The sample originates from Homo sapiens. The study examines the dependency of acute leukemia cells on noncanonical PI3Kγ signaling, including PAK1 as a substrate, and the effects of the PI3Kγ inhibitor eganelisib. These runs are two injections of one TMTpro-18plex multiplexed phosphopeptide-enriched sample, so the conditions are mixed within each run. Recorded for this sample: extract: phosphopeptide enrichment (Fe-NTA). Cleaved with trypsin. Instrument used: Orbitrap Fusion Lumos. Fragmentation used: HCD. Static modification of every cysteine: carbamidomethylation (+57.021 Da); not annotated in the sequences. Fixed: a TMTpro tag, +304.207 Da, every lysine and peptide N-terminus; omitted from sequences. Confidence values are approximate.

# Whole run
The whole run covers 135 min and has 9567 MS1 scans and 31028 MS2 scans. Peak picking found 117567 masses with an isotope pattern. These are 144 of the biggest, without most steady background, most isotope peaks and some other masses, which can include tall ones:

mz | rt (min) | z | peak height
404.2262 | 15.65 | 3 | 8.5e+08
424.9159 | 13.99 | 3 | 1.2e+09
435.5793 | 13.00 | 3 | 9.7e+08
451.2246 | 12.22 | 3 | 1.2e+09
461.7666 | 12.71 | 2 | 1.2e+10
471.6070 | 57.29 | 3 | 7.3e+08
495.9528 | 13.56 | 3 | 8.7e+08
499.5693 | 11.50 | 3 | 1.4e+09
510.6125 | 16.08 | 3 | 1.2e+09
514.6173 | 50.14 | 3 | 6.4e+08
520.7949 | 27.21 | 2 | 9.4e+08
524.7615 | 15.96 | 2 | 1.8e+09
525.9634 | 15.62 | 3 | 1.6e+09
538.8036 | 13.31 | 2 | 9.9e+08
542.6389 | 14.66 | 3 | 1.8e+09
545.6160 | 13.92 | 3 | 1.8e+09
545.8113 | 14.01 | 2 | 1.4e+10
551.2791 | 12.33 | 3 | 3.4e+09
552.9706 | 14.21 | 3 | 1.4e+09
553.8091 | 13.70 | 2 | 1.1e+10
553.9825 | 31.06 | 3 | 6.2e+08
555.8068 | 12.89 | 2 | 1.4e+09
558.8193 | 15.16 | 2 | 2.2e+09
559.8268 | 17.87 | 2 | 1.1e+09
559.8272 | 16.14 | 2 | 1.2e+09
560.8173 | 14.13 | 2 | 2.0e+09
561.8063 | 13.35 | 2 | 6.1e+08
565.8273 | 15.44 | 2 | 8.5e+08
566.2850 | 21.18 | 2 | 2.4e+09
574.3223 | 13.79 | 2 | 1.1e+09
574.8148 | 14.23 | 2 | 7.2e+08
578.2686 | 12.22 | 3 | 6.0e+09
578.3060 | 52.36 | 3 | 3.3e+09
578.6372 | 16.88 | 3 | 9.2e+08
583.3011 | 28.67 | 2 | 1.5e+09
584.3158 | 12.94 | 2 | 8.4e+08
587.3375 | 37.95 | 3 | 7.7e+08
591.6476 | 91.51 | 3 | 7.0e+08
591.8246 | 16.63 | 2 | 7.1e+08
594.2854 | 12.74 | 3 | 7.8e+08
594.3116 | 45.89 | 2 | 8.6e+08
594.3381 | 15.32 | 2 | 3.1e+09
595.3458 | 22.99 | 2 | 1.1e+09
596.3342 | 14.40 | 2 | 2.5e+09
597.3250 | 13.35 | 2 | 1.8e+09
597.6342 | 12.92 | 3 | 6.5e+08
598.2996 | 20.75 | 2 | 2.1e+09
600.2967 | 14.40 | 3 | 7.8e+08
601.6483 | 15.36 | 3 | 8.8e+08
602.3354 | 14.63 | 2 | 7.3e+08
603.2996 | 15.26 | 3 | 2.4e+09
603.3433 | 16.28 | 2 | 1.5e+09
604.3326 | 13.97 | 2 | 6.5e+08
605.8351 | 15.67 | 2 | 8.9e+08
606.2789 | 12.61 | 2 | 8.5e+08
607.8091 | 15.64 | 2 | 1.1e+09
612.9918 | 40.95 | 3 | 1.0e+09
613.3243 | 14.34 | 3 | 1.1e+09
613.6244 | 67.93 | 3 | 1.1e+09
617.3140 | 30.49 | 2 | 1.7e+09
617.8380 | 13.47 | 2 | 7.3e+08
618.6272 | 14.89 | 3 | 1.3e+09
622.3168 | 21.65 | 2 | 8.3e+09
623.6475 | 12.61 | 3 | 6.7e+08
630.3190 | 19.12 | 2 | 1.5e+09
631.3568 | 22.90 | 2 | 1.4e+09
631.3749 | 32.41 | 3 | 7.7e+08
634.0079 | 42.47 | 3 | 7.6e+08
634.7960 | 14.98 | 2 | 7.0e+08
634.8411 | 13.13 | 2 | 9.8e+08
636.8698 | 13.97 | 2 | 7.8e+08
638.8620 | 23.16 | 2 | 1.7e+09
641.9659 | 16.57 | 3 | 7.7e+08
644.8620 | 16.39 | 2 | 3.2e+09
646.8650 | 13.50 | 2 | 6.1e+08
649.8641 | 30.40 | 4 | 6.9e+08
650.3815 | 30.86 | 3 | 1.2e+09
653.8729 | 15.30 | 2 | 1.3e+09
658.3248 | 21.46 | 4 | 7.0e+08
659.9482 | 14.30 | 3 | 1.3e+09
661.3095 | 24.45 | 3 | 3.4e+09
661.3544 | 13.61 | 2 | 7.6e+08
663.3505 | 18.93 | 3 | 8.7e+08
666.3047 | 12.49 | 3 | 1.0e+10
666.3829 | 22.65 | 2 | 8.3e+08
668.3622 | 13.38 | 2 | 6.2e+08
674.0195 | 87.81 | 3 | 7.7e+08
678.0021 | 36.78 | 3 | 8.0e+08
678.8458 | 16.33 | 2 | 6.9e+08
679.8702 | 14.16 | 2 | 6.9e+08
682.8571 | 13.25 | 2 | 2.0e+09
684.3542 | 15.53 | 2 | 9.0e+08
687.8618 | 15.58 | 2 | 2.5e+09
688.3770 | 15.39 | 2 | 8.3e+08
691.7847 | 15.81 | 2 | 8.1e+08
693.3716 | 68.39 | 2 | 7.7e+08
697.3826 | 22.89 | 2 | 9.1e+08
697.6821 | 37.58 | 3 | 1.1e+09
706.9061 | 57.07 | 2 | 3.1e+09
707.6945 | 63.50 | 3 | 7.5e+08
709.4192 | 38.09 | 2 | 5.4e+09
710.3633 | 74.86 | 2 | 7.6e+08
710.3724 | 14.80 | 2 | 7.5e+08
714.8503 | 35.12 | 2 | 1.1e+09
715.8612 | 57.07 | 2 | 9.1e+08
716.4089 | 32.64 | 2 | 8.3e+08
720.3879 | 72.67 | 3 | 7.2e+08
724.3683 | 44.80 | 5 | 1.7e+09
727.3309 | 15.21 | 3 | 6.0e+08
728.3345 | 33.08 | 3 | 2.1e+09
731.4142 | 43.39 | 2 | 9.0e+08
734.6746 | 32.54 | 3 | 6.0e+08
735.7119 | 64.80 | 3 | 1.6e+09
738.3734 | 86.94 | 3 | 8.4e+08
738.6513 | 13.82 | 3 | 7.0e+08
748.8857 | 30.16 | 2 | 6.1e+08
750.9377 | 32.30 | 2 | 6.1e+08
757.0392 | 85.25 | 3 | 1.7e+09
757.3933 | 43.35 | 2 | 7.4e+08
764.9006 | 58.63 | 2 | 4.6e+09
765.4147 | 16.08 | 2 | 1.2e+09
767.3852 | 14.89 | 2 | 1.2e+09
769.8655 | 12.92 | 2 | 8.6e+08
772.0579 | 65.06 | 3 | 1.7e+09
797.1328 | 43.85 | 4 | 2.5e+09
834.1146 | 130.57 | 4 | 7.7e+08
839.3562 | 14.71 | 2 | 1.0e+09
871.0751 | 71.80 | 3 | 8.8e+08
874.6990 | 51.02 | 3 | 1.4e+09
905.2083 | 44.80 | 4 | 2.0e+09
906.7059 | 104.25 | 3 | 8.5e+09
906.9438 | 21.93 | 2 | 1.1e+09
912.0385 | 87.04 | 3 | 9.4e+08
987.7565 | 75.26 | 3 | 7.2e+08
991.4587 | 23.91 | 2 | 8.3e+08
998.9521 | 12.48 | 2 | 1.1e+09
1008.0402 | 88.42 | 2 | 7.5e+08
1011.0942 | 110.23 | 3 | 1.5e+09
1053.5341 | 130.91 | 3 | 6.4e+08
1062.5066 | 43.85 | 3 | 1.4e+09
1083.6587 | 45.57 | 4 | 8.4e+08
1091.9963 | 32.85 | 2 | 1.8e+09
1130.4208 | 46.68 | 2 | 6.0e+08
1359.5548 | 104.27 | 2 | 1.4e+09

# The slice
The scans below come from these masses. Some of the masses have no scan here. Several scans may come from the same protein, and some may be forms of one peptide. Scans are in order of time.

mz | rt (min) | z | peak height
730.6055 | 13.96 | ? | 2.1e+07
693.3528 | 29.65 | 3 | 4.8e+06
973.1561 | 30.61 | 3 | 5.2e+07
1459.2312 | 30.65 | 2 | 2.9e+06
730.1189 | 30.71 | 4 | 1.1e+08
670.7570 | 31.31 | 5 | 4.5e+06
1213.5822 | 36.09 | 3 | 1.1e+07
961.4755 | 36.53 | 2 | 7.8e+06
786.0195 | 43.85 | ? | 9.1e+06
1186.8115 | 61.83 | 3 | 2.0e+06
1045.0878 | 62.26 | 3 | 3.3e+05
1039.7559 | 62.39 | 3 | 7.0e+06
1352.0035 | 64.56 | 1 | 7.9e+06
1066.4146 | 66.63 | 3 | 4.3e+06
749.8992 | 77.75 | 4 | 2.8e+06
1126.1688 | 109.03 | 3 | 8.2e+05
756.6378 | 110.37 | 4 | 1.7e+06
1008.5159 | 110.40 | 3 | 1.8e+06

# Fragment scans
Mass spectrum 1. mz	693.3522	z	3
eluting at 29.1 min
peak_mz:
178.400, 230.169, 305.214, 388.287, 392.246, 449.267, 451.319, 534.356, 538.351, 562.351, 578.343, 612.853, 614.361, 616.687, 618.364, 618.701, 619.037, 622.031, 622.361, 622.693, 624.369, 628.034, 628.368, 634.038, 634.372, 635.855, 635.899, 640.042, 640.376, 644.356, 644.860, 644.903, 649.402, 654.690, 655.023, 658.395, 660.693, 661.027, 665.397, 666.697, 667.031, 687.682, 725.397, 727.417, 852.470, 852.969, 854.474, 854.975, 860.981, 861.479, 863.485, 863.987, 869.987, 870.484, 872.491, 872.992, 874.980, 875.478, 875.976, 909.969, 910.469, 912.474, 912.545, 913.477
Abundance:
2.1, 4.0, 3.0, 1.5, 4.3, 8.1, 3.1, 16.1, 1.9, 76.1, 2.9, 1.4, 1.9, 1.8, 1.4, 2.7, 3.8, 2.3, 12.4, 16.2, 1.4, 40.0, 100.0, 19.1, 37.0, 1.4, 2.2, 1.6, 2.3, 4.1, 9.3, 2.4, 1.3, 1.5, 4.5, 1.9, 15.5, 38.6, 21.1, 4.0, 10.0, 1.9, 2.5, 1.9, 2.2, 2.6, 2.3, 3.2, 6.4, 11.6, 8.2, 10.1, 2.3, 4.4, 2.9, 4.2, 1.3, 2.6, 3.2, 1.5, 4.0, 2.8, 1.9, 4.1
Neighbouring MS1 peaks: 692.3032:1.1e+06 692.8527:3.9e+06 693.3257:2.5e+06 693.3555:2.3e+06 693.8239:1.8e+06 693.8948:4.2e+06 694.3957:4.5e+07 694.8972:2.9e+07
What it could be:
#1 RQS(+79.97)S(+79.97)SRFNLSK | more likely than not
#2 RQS(+79.97)SS(+79.97)RFNLSK | less likely
Same sequence; the site is what is uncertain.
From: Serine/threonine-protein phosphatase 2A 56 kDa regulatory subunit delta isoform (PPP2R5D, Q14738)
What each peak is for the first candidate:
305.214	whole tag
451.319	y1
538.351	y2
578.343	y7 2+
612.853	y8-H3PO4 2+
658.395	b3-H3PO4
660.693	precursor-H3PO4 3+
687.682	precursor-NH3 3+
912.545	y5

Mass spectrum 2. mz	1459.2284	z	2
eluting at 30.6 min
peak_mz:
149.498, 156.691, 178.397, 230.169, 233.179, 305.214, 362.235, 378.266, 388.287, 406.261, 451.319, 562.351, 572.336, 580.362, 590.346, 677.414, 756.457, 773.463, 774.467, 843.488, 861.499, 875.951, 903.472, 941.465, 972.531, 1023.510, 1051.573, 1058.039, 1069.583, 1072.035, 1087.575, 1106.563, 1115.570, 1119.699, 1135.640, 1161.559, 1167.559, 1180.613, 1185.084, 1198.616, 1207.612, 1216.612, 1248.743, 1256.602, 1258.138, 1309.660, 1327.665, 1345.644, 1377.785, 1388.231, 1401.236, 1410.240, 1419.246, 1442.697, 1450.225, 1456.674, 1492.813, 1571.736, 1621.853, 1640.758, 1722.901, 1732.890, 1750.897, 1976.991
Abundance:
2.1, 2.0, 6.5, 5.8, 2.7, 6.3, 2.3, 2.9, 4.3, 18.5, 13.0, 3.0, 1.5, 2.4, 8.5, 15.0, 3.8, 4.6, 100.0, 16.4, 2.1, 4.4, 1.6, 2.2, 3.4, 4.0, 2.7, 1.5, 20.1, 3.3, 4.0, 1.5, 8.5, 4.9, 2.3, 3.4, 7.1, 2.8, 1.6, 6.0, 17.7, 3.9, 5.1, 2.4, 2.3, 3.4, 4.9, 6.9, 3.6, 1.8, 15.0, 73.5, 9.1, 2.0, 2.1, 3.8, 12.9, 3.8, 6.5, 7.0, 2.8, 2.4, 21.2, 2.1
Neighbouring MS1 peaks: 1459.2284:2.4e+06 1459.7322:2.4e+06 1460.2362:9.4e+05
What it could be:
#1 TPSPKEEDEEPES(+79.97)PPEK | almost certain
From: Nuclear ubiquitous casein and cyclin-dependent kinase substrate 1 (NUCKS1, Q9H1E3)
What each peak is:
305.214	whole tag
378.266	a1
406.261	b1
451.319	y1
562.351	a3
572.336	b3-H2O
580.362	y2
590.346	b3
677.414	y3
756.457	y4-H2O
774.467	y4
843.488	y5-H3PO4
875.951	b10 2+
903.472	int PKEED
941.465	y5
972.531	y6-H3PO4
1023.510	b13-H3PO4 2+
1069.583	y7-H3PO4
1072.035	b14-H3PO4 2+
1115.570	y14-H3PO4 2+
1119.699	b5
1167.559	y7
1185.084	b16-H3PO4 2+
1198.616	y8-H3PO4
1207.612	y16-H3PO4 2+
1248.743	b6
1256.602	y16 2+
1327.665	y9-H3PO4
1377.785	b7
1410.240	precursor-H3PO4 2+
1442.697	y10-H3PO4
1450.225	precursor-H2O 2+
1492.813	b8
1571.736	y11-H3PO4
1621.853	b9
1722.901	a10
1732.890	b10-H2O
1750.897	b10
1976.991	b12

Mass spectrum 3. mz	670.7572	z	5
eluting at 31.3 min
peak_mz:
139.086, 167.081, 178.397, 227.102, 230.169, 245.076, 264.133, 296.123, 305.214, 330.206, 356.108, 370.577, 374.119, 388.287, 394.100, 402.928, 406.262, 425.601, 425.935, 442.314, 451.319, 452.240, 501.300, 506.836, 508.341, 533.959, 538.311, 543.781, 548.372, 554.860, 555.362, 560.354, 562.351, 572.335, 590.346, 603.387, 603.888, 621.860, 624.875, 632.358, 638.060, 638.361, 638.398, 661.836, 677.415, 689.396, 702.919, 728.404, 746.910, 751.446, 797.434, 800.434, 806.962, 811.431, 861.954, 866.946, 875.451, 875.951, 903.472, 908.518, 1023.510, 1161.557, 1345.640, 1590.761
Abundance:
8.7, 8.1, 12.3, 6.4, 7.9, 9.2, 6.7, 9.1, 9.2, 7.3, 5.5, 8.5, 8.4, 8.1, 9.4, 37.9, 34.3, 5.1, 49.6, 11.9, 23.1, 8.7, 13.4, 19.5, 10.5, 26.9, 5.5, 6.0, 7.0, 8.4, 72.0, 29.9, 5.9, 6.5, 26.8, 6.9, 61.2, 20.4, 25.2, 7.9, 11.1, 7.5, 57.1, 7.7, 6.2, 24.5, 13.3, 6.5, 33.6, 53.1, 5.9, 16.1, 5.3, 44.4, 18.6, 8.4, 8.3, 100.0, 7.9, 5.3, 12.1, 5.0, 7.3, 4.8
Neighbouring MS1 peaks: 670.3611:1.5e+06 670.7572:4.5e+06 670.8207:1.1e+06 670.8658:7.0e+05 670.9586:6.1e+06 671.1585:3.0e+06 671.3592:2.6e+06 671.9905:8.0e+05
Against scan 2, this peptide measures about 432.31 Da heavier. Shared peaks include scan 2's b1, b3, b10 2+ and y1.
What it could be:
#1 TPSPKEEDEEPES(+79.97)PPEKK | almost certain
From: Nuclear ubiquitous casein and cyclin-dependent kinase substrate 1 (NUCKS1, Q9H1E3)
What each peak is:
227.102	int EP
245.076	int ED
305.214	whole tag
356.108	int EED-H2O
370.577	y4 3+
374.119	int EED
394.100	int PES(+79.97)
402.928	y5 3+
406.262	b1
442.314	y2 2+
451.319	y1
506.836	y3 2+
533.959	y8 3+
555.362	y4 2+
560.354	b5 2+
562.351	a3
572.335	b3-H2O
590.346	b3
603.888	y5 2+
624.875	b6 2+
638.398	y6-H3PO4 2+
689.396	b7 2+
702.919	y7-H3PO4 2+
746.910	b8 2+
751.446	y8-H3PO4 2+
800.434	y8 2+
811.431	b9 2+
866.946	b10-H2O 2+
875.951	b10 2+
903.472	int PKEED
1023.510	b13-H3PO4 2+

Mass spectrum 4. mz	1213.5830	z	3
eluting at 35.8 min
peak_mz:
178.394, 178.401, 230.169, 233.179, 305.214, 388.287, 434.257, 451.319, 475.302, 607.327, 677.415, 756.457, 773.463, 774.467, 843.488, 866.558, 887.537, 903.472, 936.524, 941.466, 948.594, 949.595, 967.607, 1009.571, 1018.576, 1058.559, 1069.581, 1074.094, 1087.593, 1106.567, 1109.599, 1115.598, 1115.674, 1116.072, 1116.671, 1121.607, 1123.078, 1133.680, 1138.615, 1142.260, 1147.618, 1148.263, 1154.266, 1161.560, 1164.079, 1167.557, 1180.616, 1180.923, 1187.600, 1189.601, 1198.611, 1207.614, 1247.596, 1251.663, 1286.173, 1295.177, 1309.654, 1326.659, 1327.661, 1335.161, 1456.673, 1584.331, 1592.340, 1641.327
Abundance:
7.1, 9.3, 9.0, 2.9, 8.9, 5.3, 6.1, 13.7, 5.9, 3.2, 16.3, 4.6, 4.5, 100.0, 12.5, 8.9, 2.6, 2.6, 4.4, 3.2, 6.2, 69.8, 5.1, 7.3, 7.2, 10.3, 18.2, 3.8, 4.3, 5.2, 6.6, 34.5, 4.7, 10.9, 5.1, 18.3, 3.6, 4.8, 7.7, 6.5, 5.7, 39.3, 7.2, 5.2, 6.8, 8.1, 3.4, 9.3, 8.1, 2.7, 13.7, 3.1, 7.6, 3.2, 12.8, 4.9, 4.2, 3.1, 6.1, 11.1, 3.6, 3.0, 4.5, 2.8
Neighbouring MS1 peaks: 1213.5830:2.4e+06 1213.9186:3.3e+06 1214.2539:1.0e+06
Compared with scan 2, the neutral mass is about 721.28 Da heavier. Shared peaks include that scan's y1, y3, y4, y5 and y7.
What it could be:
#1 EKT(+79.97)PS(+79.97)PKEEDEEPES(+79.97)PPEK | highly likely
From: Nuclear ubiquitous casein and cyclin-dependent kinase substrate 1 (NUCKS1, Q9H1E3)
What each peak is:
305.214	whole tag
434.257	b1
451.319	y1
475.302	b3-H3PO4 2+
607.327	b5-H3PO4 2+
677.415	y3
756.457	y4-H2O
774.467	y4
843.488	y5-H3PO4
866.558	b2
903.472	int PKEED
936.524	b8-H3PO4 2+
941.466	y5
949.595	b3-H3PO4
1058.559	b10-H3PO4 2+
1069.581	y7-H3PO4
1123.078	b11-H3PO4 2+
1167.557	y7
1180.923	precursor-H3PO4 3+
1187.600	b12-H3PO4 2+
1247.596	y16-H3PO4 2+
1327.661	y9-H3PO4

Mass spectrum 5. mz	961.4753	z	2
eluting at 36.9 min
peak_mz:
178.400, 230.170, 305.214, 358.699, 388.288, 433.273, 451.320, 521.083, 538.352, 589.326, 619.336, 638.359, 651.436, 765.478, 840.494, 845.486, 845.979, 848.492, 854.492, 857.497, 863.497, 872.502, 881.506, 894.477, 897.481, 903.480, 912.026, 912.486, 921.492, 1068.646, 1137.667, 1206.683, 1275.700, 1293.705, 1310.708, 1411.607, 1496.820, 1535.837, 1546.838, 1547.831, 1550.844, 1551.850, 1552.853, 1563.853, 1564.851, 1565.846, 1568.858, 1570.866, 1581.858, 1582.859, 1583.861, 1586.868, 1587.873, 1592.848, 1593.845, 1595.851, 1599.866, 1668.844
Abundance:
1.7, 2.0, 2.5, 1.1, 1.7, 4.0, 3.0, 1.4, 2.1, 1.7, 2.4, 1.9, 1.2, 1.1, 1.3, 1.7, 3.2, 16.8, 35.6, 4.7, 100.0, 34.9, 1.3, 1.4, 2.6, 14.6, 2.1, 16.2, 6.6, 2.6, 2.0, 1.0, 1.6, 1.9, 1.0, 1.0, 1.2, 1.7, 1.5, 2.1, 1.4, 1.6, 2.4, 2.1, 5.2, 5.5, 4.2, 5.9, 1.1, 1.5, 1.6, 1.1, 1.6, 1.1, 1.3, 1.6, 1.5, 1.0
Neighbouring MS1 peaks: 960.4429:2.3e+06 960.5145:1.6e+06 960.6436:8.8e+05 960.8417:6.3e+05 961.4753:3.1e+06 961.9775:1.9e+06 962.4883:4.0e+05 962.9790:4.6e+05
What it could be:
#1 QS(+79.97)SS(+79.97)RFNLSK | about even
#2 QSS(+79.97)S(+79.97)RFNLSK | less likely
Same sequence; the site is what is uncertain.
From: Serine/threonine-protein phosphatase 2A 56 kDa regulatory subunit delta isoform (PPP2R5D, Q14738)
What each peak is for the first candidate:
305.214	whole tag
433.273	b1
451.320	y1
538.352	y2
589.326	b3-H3PO4
651.436	y3
765.478	y4
912.486	precursor-H3PO4 2+
1068.646	y6
1137.667	y7-H3PO4

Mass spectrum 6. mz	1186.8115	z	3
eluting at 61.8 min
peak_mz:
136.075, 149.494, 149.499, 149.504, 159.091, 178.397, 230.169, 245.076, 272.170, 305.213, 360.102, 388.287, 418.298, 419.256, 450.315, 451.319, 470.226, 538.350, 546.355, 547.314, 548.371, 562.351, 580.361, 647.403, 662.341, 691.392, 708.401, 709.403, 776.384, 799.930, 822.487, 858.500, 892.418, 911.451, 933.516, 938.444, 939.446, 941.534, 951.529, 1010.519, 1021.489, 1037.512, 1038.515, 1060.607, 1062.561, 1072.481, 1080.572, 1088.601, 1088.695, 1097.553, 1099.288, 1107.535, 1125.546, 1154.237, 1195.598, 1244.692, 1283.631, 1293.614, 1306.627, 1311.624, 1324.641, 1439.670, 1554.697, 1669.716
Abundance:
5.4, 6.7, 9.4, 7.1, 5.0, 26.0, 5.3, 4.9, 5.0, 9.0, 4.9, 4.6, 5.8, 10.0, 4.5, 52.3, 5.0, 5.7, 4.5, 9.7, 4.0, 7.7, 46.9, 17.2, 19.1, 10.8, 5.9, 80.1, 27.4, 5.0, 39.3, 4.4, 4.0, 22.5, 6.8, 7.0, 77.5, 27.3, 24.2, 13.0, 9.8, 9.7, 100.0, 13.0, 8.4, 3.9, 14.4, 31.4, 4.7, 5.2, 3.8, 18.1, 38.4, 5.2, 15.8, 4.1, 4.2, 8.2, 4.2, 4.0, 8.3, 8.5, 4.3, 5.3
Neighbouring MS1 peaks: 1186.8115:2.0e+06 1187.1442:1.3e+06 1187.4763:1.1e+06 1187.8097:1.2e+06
What it could be:
#1 NQDNYVSWS(+79.97)DS(+79.97)EDDDEDEEIEEK | almost certain
From: Endoribonuclease Dicer (DICER1, Q9UPY3)
What each peak is:
136.075	immonium Y
159.091	immonium W
245.076	int ED
305.213	whole tag
360.102	int EDD
419.256	b1
451.319	y1
547.314	b2
562.351	y2-H2O
580.361	y2
662.341	b3
691.392	y3-H2O
709.403	y3
776.384	b4
822.487	y4
911.451	a5
933.516	y5-H2O
939.446	b5
951.529	y5
1010.519	a6
1021.489	b6-NH3
1038.515	b6
1062.561	y6-H2O
1080.572	y6
1097.553	a7
1107.535	b7-H2O
1125.546	b7
1195.598	y7
1283.631	a8
1293.614	b8-H2O
1306.627	y8-H2O
1311.624	b8
1324.641	y8
1439.670	y9
1554.697	y10
1669.716	y11

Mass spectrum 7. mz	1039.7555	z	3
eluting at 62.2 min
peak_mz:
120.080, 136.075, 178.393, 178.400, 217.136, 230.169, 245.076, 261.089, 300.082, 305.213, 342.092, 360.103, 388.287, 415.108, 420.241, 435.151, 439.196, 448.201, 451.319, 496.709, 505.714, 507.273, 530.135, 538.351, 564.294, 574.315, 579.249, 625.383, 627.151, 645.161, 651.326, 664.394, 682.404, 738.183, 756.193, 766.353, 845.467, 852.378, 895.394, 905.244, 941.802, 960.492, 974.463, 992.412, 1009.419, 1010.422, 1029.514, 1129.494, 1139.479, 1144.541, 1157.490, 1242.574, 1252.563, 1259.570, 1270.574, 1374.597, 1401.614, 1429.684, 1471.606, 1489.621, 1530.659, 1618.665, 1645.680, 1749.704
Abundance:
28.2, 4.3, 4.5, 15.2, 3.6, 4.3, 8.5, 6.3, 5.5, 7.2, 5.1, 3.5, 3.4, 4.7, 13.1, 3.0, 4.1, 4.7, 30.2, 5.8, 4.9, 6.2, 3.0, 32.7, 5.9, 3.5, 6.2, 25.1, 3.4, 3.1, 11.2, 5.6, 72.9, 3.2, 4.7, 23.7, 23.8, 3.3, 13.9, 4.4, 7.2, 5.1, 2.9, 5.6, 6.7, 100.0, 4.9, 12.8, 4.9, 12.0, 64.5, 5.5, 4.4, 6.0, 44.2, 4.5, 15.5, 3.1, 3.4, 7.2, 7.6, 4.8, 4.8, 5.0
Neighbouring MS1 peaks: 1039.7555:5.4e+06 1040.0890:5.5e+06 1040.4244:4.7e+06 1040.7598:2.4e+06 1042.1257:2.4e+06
What it could be:
#1 DSGSDEDFLMEDDDDS(+79.97)DYGSSK | almost certain
From: Nuclear ubiquitous casein and cyclin-dependent kinase substrate 1 (NUCKS1, Q9H1E3)
What each peak is:
120.080	immonium F
136.075	immonium Y
245.076	int DE
261.089	int ME
305.213	whole tag
342.092	int DED-H2O
360.103	int DED
420.241	b1
451.319	y1
507.273	b2
538.351	y2
564.294	b3
625.383	y3
651.326	b4
664.394	y4-H2O
682.404	y4
766.353	b5
845.467	y5
895.394	b6
960.492	y6
992.412	b7-H2O
1010.422	b7
1029.514	y7-H3PO4
1129.494	a8
1139.479	b8-H2O
1144.541	y8-H3PO4
1157.490	b8
1242.574	a9
1252.563	b9-H2O
1259.570	y9-H3PO4
1270.574	b9
1374.597	y10-H3PO4
1401.614	b10
1489.621	y11-H3PO4
1530.659	b11
1618.665	y12-H3PO4
1645.680	b12
1749.704	y13-H3PO4

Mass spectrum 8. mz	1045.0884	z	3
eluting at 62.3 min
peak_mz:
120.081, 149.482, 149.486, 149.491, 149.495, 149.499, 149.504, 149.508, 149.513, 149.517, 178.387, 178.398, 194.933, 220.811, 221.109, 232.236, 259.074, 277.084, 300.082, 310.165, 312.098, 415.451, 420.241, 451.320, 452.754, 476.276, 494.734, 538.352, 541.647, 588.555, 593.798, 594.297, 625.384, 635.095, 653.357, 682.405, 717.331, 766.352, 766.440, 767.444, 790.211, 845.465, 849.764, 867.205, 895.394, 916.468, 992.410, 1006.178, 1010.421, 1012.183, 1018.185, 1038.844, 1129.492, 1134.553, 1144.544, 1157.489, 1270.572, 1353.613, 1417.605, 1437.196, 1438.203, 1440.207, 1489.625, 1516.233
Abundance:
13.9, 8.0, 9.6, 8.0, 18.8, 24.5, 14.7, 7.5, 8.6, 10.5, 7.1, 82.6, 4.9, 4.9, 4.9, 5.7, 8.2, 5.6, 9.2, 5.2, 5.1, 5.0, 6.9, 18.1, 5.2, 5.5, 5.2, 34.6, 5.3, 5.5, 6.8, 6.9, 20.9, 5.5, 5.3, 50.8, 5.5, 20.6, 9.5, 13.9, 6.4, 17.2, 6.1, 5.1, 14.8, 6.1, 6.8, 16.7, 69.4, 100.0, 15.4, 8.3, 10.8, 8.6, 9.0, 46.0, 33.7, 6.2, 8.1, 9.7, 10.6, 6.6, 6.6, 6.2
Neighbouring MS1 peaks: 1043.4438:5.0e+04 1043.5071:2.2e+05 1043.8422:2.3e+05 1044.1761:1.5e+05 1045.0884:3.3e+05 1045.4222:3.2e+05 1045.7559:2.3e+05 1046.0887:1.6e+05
Relative to scan 7, this peptide measures about 16.00 Da heavier. The peaks in common include scan 7's b7, b8, b9, y1, y2, y3, y4 and y5. Shifted by that mass: that scan's b10 to 1417.605.
What it could be:
#1 DSGSDEDFLM(+15.99)EDDDDS(+79.97)DYGSSK | almost certain
From: Nuclear ubiquitous casein and cyclin-dependent kinase substrate 1 (NUCKS1, Q9H1E3)
What each peak is:
120.081	immonium F
259.074	int M(+15.99)E-H2O
277.084	int M(+15.99)E
420.241	b1
451.320	y1
538.352	y2
625.384	y3
682.405	y4
766.352	b5
845.465	y5
895.394	b6
992.410	b7-H2O
1010.421	b7
1129.492	a8
1144.544	y8-H3PO4
1157.489	b8
1270.572	b9
1353.613	b10-CH4SO
1417.605	b10
1489.625	y11-H3PO4

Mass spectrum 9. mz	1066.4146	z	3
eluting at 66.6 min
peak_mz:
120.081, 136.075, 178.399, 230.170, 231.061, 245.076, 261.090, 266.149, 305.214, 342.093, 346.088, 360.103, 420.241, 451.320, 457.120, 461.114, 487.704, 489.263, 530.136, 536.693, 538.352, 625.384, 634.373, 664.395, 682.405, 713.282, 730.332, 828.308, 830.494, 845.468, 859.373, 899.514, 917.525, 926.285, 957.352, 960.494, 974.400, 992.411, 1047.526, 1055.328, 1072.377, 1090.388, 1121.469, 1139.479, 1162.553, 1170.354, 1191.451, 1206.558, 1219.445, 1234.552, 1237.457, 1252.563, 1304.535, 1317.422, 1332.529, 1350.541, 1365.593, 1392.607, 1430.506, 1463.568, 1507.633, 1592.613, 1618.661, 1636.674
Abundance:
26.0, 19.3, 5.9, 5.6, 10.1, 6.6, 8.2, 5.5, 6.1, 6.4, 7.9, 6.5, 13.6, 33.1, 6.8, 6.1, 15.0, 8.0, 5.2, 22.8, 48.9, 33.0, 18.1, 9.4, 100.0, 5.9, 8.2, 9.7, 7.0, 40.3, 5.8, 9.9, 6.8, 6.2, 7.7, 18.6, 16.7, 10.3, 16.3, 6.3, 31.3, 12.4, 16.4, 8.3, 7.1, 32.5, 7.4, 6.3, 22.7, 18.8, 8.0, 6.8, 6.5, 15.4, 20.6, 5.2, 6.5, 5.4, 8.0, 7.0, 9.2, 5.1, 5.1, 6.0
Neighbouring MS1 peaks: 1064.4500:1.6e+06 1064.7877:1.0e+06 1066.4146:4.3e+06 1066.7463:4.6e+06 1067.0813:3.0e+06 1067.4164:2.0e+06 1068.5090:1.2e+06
Compared with scan 7, the neutral mass is about 79.98 Da heavier. The peaks in common include that scan's b1, y1, y2, y3, y4, y5 and y6.
What it could be:
#1 DS(+79.97)GS(+79.97)DEDFLMEDDDDSDYGSSK | almost certain
From: Nuclear ubiquitous casein and cyclin-dependent kinase substrate 1 (NUCKS1, Q9H1E3)
What each peak is:
120.081	immonium F
136.075	immonium Y
231.061	int DD
245.076	int DE
261.090	int ME
305.214	whole tag
342.093	int DED-H2O
346.088	int DDD
360.103	int DED
420.241	b1
451.320	y1
461.114	int DDDD
489.263	b2-H3PO4
538.352	y2
625.384	y3
664.395	y4-H2O
682.405	y4
713.282	b4-H3PO4
828.308	b5-H3PO4
845.468	y5
926.285	b5
957.352	b6-H3PO4
960.494	y6
1047.526	y7
1055.328	b6
1072.377	b7-H3PO4
1162.553	y8
1170.354	b7
1219.445	b8-H3PO4
1317.422	b8
1332.529	b9-H3PO4
1392.607	y10
1430.506	b9
1463.568	b10-H3PO4
1507.633	y11
1592.613	b11-H3PO4
1618.661	y12-H2O
1636.674	y12

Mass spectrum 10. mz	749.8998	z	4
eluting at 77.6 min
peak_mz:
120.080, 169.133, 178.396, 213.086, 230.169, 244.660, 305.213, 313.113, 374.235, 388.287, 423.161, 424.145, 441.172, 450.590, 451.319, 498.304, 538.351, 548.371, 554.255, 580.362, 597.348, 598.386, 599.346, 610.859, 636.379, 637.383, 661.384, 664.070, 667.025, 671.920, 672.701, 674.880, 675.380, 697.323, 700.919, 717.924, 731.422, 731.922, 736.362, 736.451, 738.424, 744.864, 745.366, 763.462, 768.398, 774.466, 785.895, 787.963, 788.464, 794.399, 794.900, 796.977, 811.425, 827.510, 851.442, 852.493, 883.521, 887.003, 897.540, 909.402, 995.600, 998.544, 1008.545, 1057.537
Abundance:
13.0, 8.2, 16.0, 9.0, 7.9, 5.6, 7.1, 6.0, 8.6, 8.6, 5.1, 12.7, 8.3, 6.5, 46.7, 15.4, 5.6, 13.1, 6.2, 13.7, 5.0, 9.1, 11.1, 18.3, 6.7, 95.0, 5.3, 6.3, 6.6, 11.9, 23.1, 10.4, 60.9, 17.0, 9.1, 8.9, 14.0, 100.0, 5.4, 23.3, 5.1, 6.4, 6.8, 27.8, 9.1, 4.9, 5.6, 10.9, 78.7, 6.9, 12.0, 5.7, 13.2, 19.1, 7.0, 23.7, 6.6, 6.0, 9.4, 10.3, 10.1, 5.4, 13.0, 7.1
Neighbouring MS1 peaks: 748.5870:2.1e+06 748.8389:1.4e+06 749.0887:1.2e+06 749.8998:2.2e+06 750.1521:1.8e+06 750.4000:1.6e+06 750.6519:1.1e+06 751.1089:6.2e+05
What it could be:
#1 KEEPQELLQS(+79.97)QDFVGEK | almost certain
From: Arginyl-tRNA--protein transferase 1 (ATE1, O95260)
What each peak is:
120.080	immonium F
305.213	whole tag
451.319	y1
498.304	b3 2+
580.362	y2
610.859	b5 2+
637.383	y3
675.380	b6 2+
731.922	b7 2+
736.451	y4
788.464	b8 2+
852.493	b9 2+
883.521	y5
887.003	b10-H3PO4 2+
995.600	b3
998.544	y6
1008.545	b12-H3PO4 2+
1057.537	b12 2+

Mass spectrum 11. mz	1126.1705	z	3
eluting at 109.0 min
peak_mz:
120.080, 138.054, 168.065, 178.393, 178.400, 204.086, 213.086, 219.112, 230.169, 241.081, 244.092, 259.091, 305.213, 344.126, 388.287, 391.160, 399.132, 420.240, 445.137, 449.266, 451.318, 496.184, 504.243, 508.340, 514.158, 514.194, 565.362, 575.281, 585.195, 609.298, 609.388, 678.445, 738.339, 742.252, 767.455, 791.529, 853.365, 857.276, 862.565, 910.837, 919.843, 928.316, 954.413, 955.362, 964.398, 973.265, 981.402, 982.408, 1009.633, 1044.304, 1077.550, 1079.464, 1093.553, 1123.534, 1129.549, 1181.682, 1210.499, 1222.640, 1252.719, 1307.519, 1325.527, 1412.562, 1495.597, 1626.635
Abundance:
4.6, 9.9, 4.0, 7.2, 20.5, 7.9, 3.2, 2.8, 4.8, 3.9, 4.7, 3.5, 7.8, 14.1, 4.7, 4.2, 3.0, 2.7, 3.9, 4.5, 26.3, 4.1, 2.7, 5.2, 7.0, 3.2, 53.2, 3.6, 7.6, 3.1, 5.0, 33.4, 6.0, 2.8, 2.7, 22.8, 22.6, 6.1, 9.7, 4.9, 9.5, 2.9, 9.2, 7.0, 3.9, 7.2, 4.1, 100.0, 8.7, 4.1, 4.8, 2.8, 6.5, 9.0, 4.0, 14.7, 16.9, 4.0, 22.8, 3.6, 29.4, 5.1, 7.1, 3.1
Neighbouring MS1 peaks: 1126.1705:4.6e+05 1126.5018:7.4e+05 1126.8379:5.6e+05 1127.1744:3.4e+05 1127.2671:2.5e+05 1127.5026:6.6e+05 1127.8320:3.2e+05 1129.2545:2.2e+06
What it could be:
#1 GSCEDEPMDST(+79.97)MDDAVAGDFALINK | highly likely
#2 GSCEDEPMDS(+79.97)TMDDAVAGDFALINK | less likely
Same sequence; the site is what is uncertain.
From: Arginyl-tRNA--protein transferase 1 (ATE1, O95260)
What each peak is for the first candidate:
120.080	immonium F
219.112	int FA
244.092	int AGD
305.213	whole tag
344.126	int PMD
391.160	int AGDF
449.266	b2
451.318	y1
565.362	y2
609.298	b3
678.445	y3
738.339	b4
791.529	y4
853.365	b5
862.565	y5
954.413	a6
964.398	b6-H2O
982.408	b6
1009.633	y6
1079.464	b7
1181.682	y8
1210.499	b8
1252.719	y9
1307.519	b9-H2O
1325.527	b9
1412.562	b10
1495.597	b11-H3PO4
1626.635	b12-H3PO4

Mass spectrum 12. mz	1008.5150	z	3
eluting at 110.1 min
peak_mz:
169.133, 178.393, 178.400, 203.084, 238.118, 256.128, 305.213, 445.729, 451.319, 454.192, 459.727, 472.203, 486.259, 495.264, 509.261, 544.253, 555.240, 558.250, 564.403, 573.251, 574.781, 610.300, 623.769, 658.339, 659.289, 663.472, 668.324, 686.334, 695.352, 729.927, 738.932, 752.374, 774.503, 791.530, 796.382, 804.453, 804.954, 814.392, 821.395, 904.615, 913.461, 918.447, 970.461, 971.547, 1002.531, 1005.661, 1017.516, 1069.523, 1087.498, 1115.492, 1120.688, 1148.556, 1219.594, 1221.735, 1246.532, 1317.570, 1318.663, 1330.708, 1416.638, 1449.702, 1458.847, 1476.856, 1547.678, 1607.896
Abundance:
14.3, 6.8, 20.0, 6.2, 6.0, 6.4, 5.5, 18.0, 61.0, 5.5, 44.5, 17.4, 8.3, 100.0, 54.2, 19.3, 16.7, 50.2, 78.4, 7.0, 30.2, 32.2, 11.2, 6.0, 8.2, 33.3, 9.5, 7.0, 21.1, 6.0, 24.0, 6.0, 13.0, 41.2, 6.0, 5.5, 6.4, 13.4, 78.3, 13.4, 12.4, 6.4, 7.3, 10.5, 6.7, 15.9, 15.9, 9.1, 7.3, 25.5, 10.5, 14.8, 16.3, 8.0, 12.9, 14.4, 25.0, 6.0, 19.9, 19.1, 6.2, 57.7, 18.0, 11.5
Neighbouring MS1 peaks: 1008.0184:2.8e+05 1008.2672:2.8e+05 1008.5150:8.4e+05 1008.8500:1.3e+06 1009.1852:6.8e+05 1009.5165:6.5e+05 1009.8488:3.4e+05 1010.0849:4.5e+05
What it could be:
#1 STSDGS(+79.97)PVMAVMPGTTDTIQVLK | almost certain
From: Endoribonuclease Dicer (DICER1, Q9UPY3)
What each peak is:
203.084	int MA
238.118	int PGT-H2O
256.128	int PGT
305.213	whole tag
451.319	y1
472.203	int PGTTD
564.403	y2
573.251	int PGTTDT
663.472	y3
695.352	b4
729.927	y11-H2O 2+
738.932	y11 2+
752.374	b5
774.503	y4-NH3
791.530	y4
804.453	y12 2+
804.954	y12 2+ isotope
821.395	b6-H3PO4
904.615	y5
918.447	b7-H3PO4
1005.661	y6
1017.516	b8-H3PO4
1087.498	a8
1115.492	b8
1120.688	y7
1148.556	b9-H3PO4
1219.594	b10-H3PO4
1221.735	y8
1246.532	b9
1317.570	b10
1318.663	b11-H3PO4
1416.638	b11
1449.702	b12-H3PO4
1458.847	y11-H2O
1476.856	y11
1547.678	b12
1607.896	y12

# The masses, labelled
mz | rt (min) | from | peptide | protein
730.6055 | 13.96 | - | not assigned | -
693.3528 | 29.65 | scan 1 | RQS(+79.97)S(+79.97)SRFNLSK (site uncertain) | PPP2R5D
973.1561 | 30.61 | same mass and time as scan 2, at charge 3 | TPSPKEEDEEPES(+79.97)PPEK | NUCKS1
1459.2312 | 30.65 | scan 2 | TPSPKEEDEEPES(+79.97)PPEK | NUCKS1
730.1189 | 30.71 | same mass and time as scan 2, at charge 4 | TPSPKEEDEEPES(+79.97)PPEK | NUCKS1
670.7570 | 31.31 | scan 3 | TPSPKEEDEEPES(+79.97)PPEKK | NUCKS1
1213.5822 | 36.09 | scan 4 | EKT(+79.97)PS(+79.97)PKEEDEEPES(+79.97)PPEK | NUCKS1
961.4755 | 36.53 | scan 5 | QS(+79.97)SS(+79.97)RFNLSK (site uncertain) | PPP2R5D
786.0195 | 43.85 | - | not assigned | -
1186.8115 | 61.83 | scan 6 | NQDNYVSWS(+79.97)DS(+79.97)EDDDEDEEIEEK | DICER1
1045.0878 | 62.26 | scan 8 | DSGSDEDFLM(+15.99)EDDDDS(+79.97)DYGSSK | NUCKS1
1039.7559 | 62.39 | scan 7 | DSGSDEDFLMEDDDDS(+79.97)DYGSSK | NUCKS1
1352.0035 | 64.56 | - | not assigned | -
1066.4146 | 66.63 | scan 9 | DS(+79.97)GS(+79.97)DEDFLMEDDDDSDYGSSK | NUCKS1
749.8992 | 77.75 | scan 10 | KEEPQELLQS(+79.97)QDFVGEK | ATE1
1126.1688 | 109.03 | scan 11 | GSCEDEPMDST(+79.97)MDDAVAGDFALINK (site uncertain) | ATE1
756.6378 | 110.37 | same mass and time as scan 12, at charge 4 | STSDGS(+79.97)PVMAVMPGTTDTIQVLK | DICER1
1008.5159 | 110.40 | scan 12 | STSDGS(+79.97)PVMAVMPGTTDTIQVLK | DICER1

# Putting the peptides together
- Scans 1 and 5: 2 peptides of Serine/threonine-protein phosphatase 2A 56 kDa regulatory subunit delta isoform (PPP2R5D, Q14738). These scans cover residues 86-96 of its 602 residues.
- Scans 2, 3, 4, 7, 8 and 9: 4 peptides of Nuclear ubiquitous casein and cyclin-dependent kinase substrate 1 (NUCKS1, Q9H1E3). These scans cover residues 129-150 and 200-219 of its 243 residues.
- Scans 6 and 12: 2 peptides of Endoribonuclease Dicer (DICER1, Q9UPY3). These scans cover residues 405-427 and 1250-1272 of its 1922 residues.
- Scans 10 and 11: 2 peptides of Arginyl-tRNA--protein transferase 1 (ATE1, O95260). These scans cover residues 109-133 and 160-176 of its 518 residues.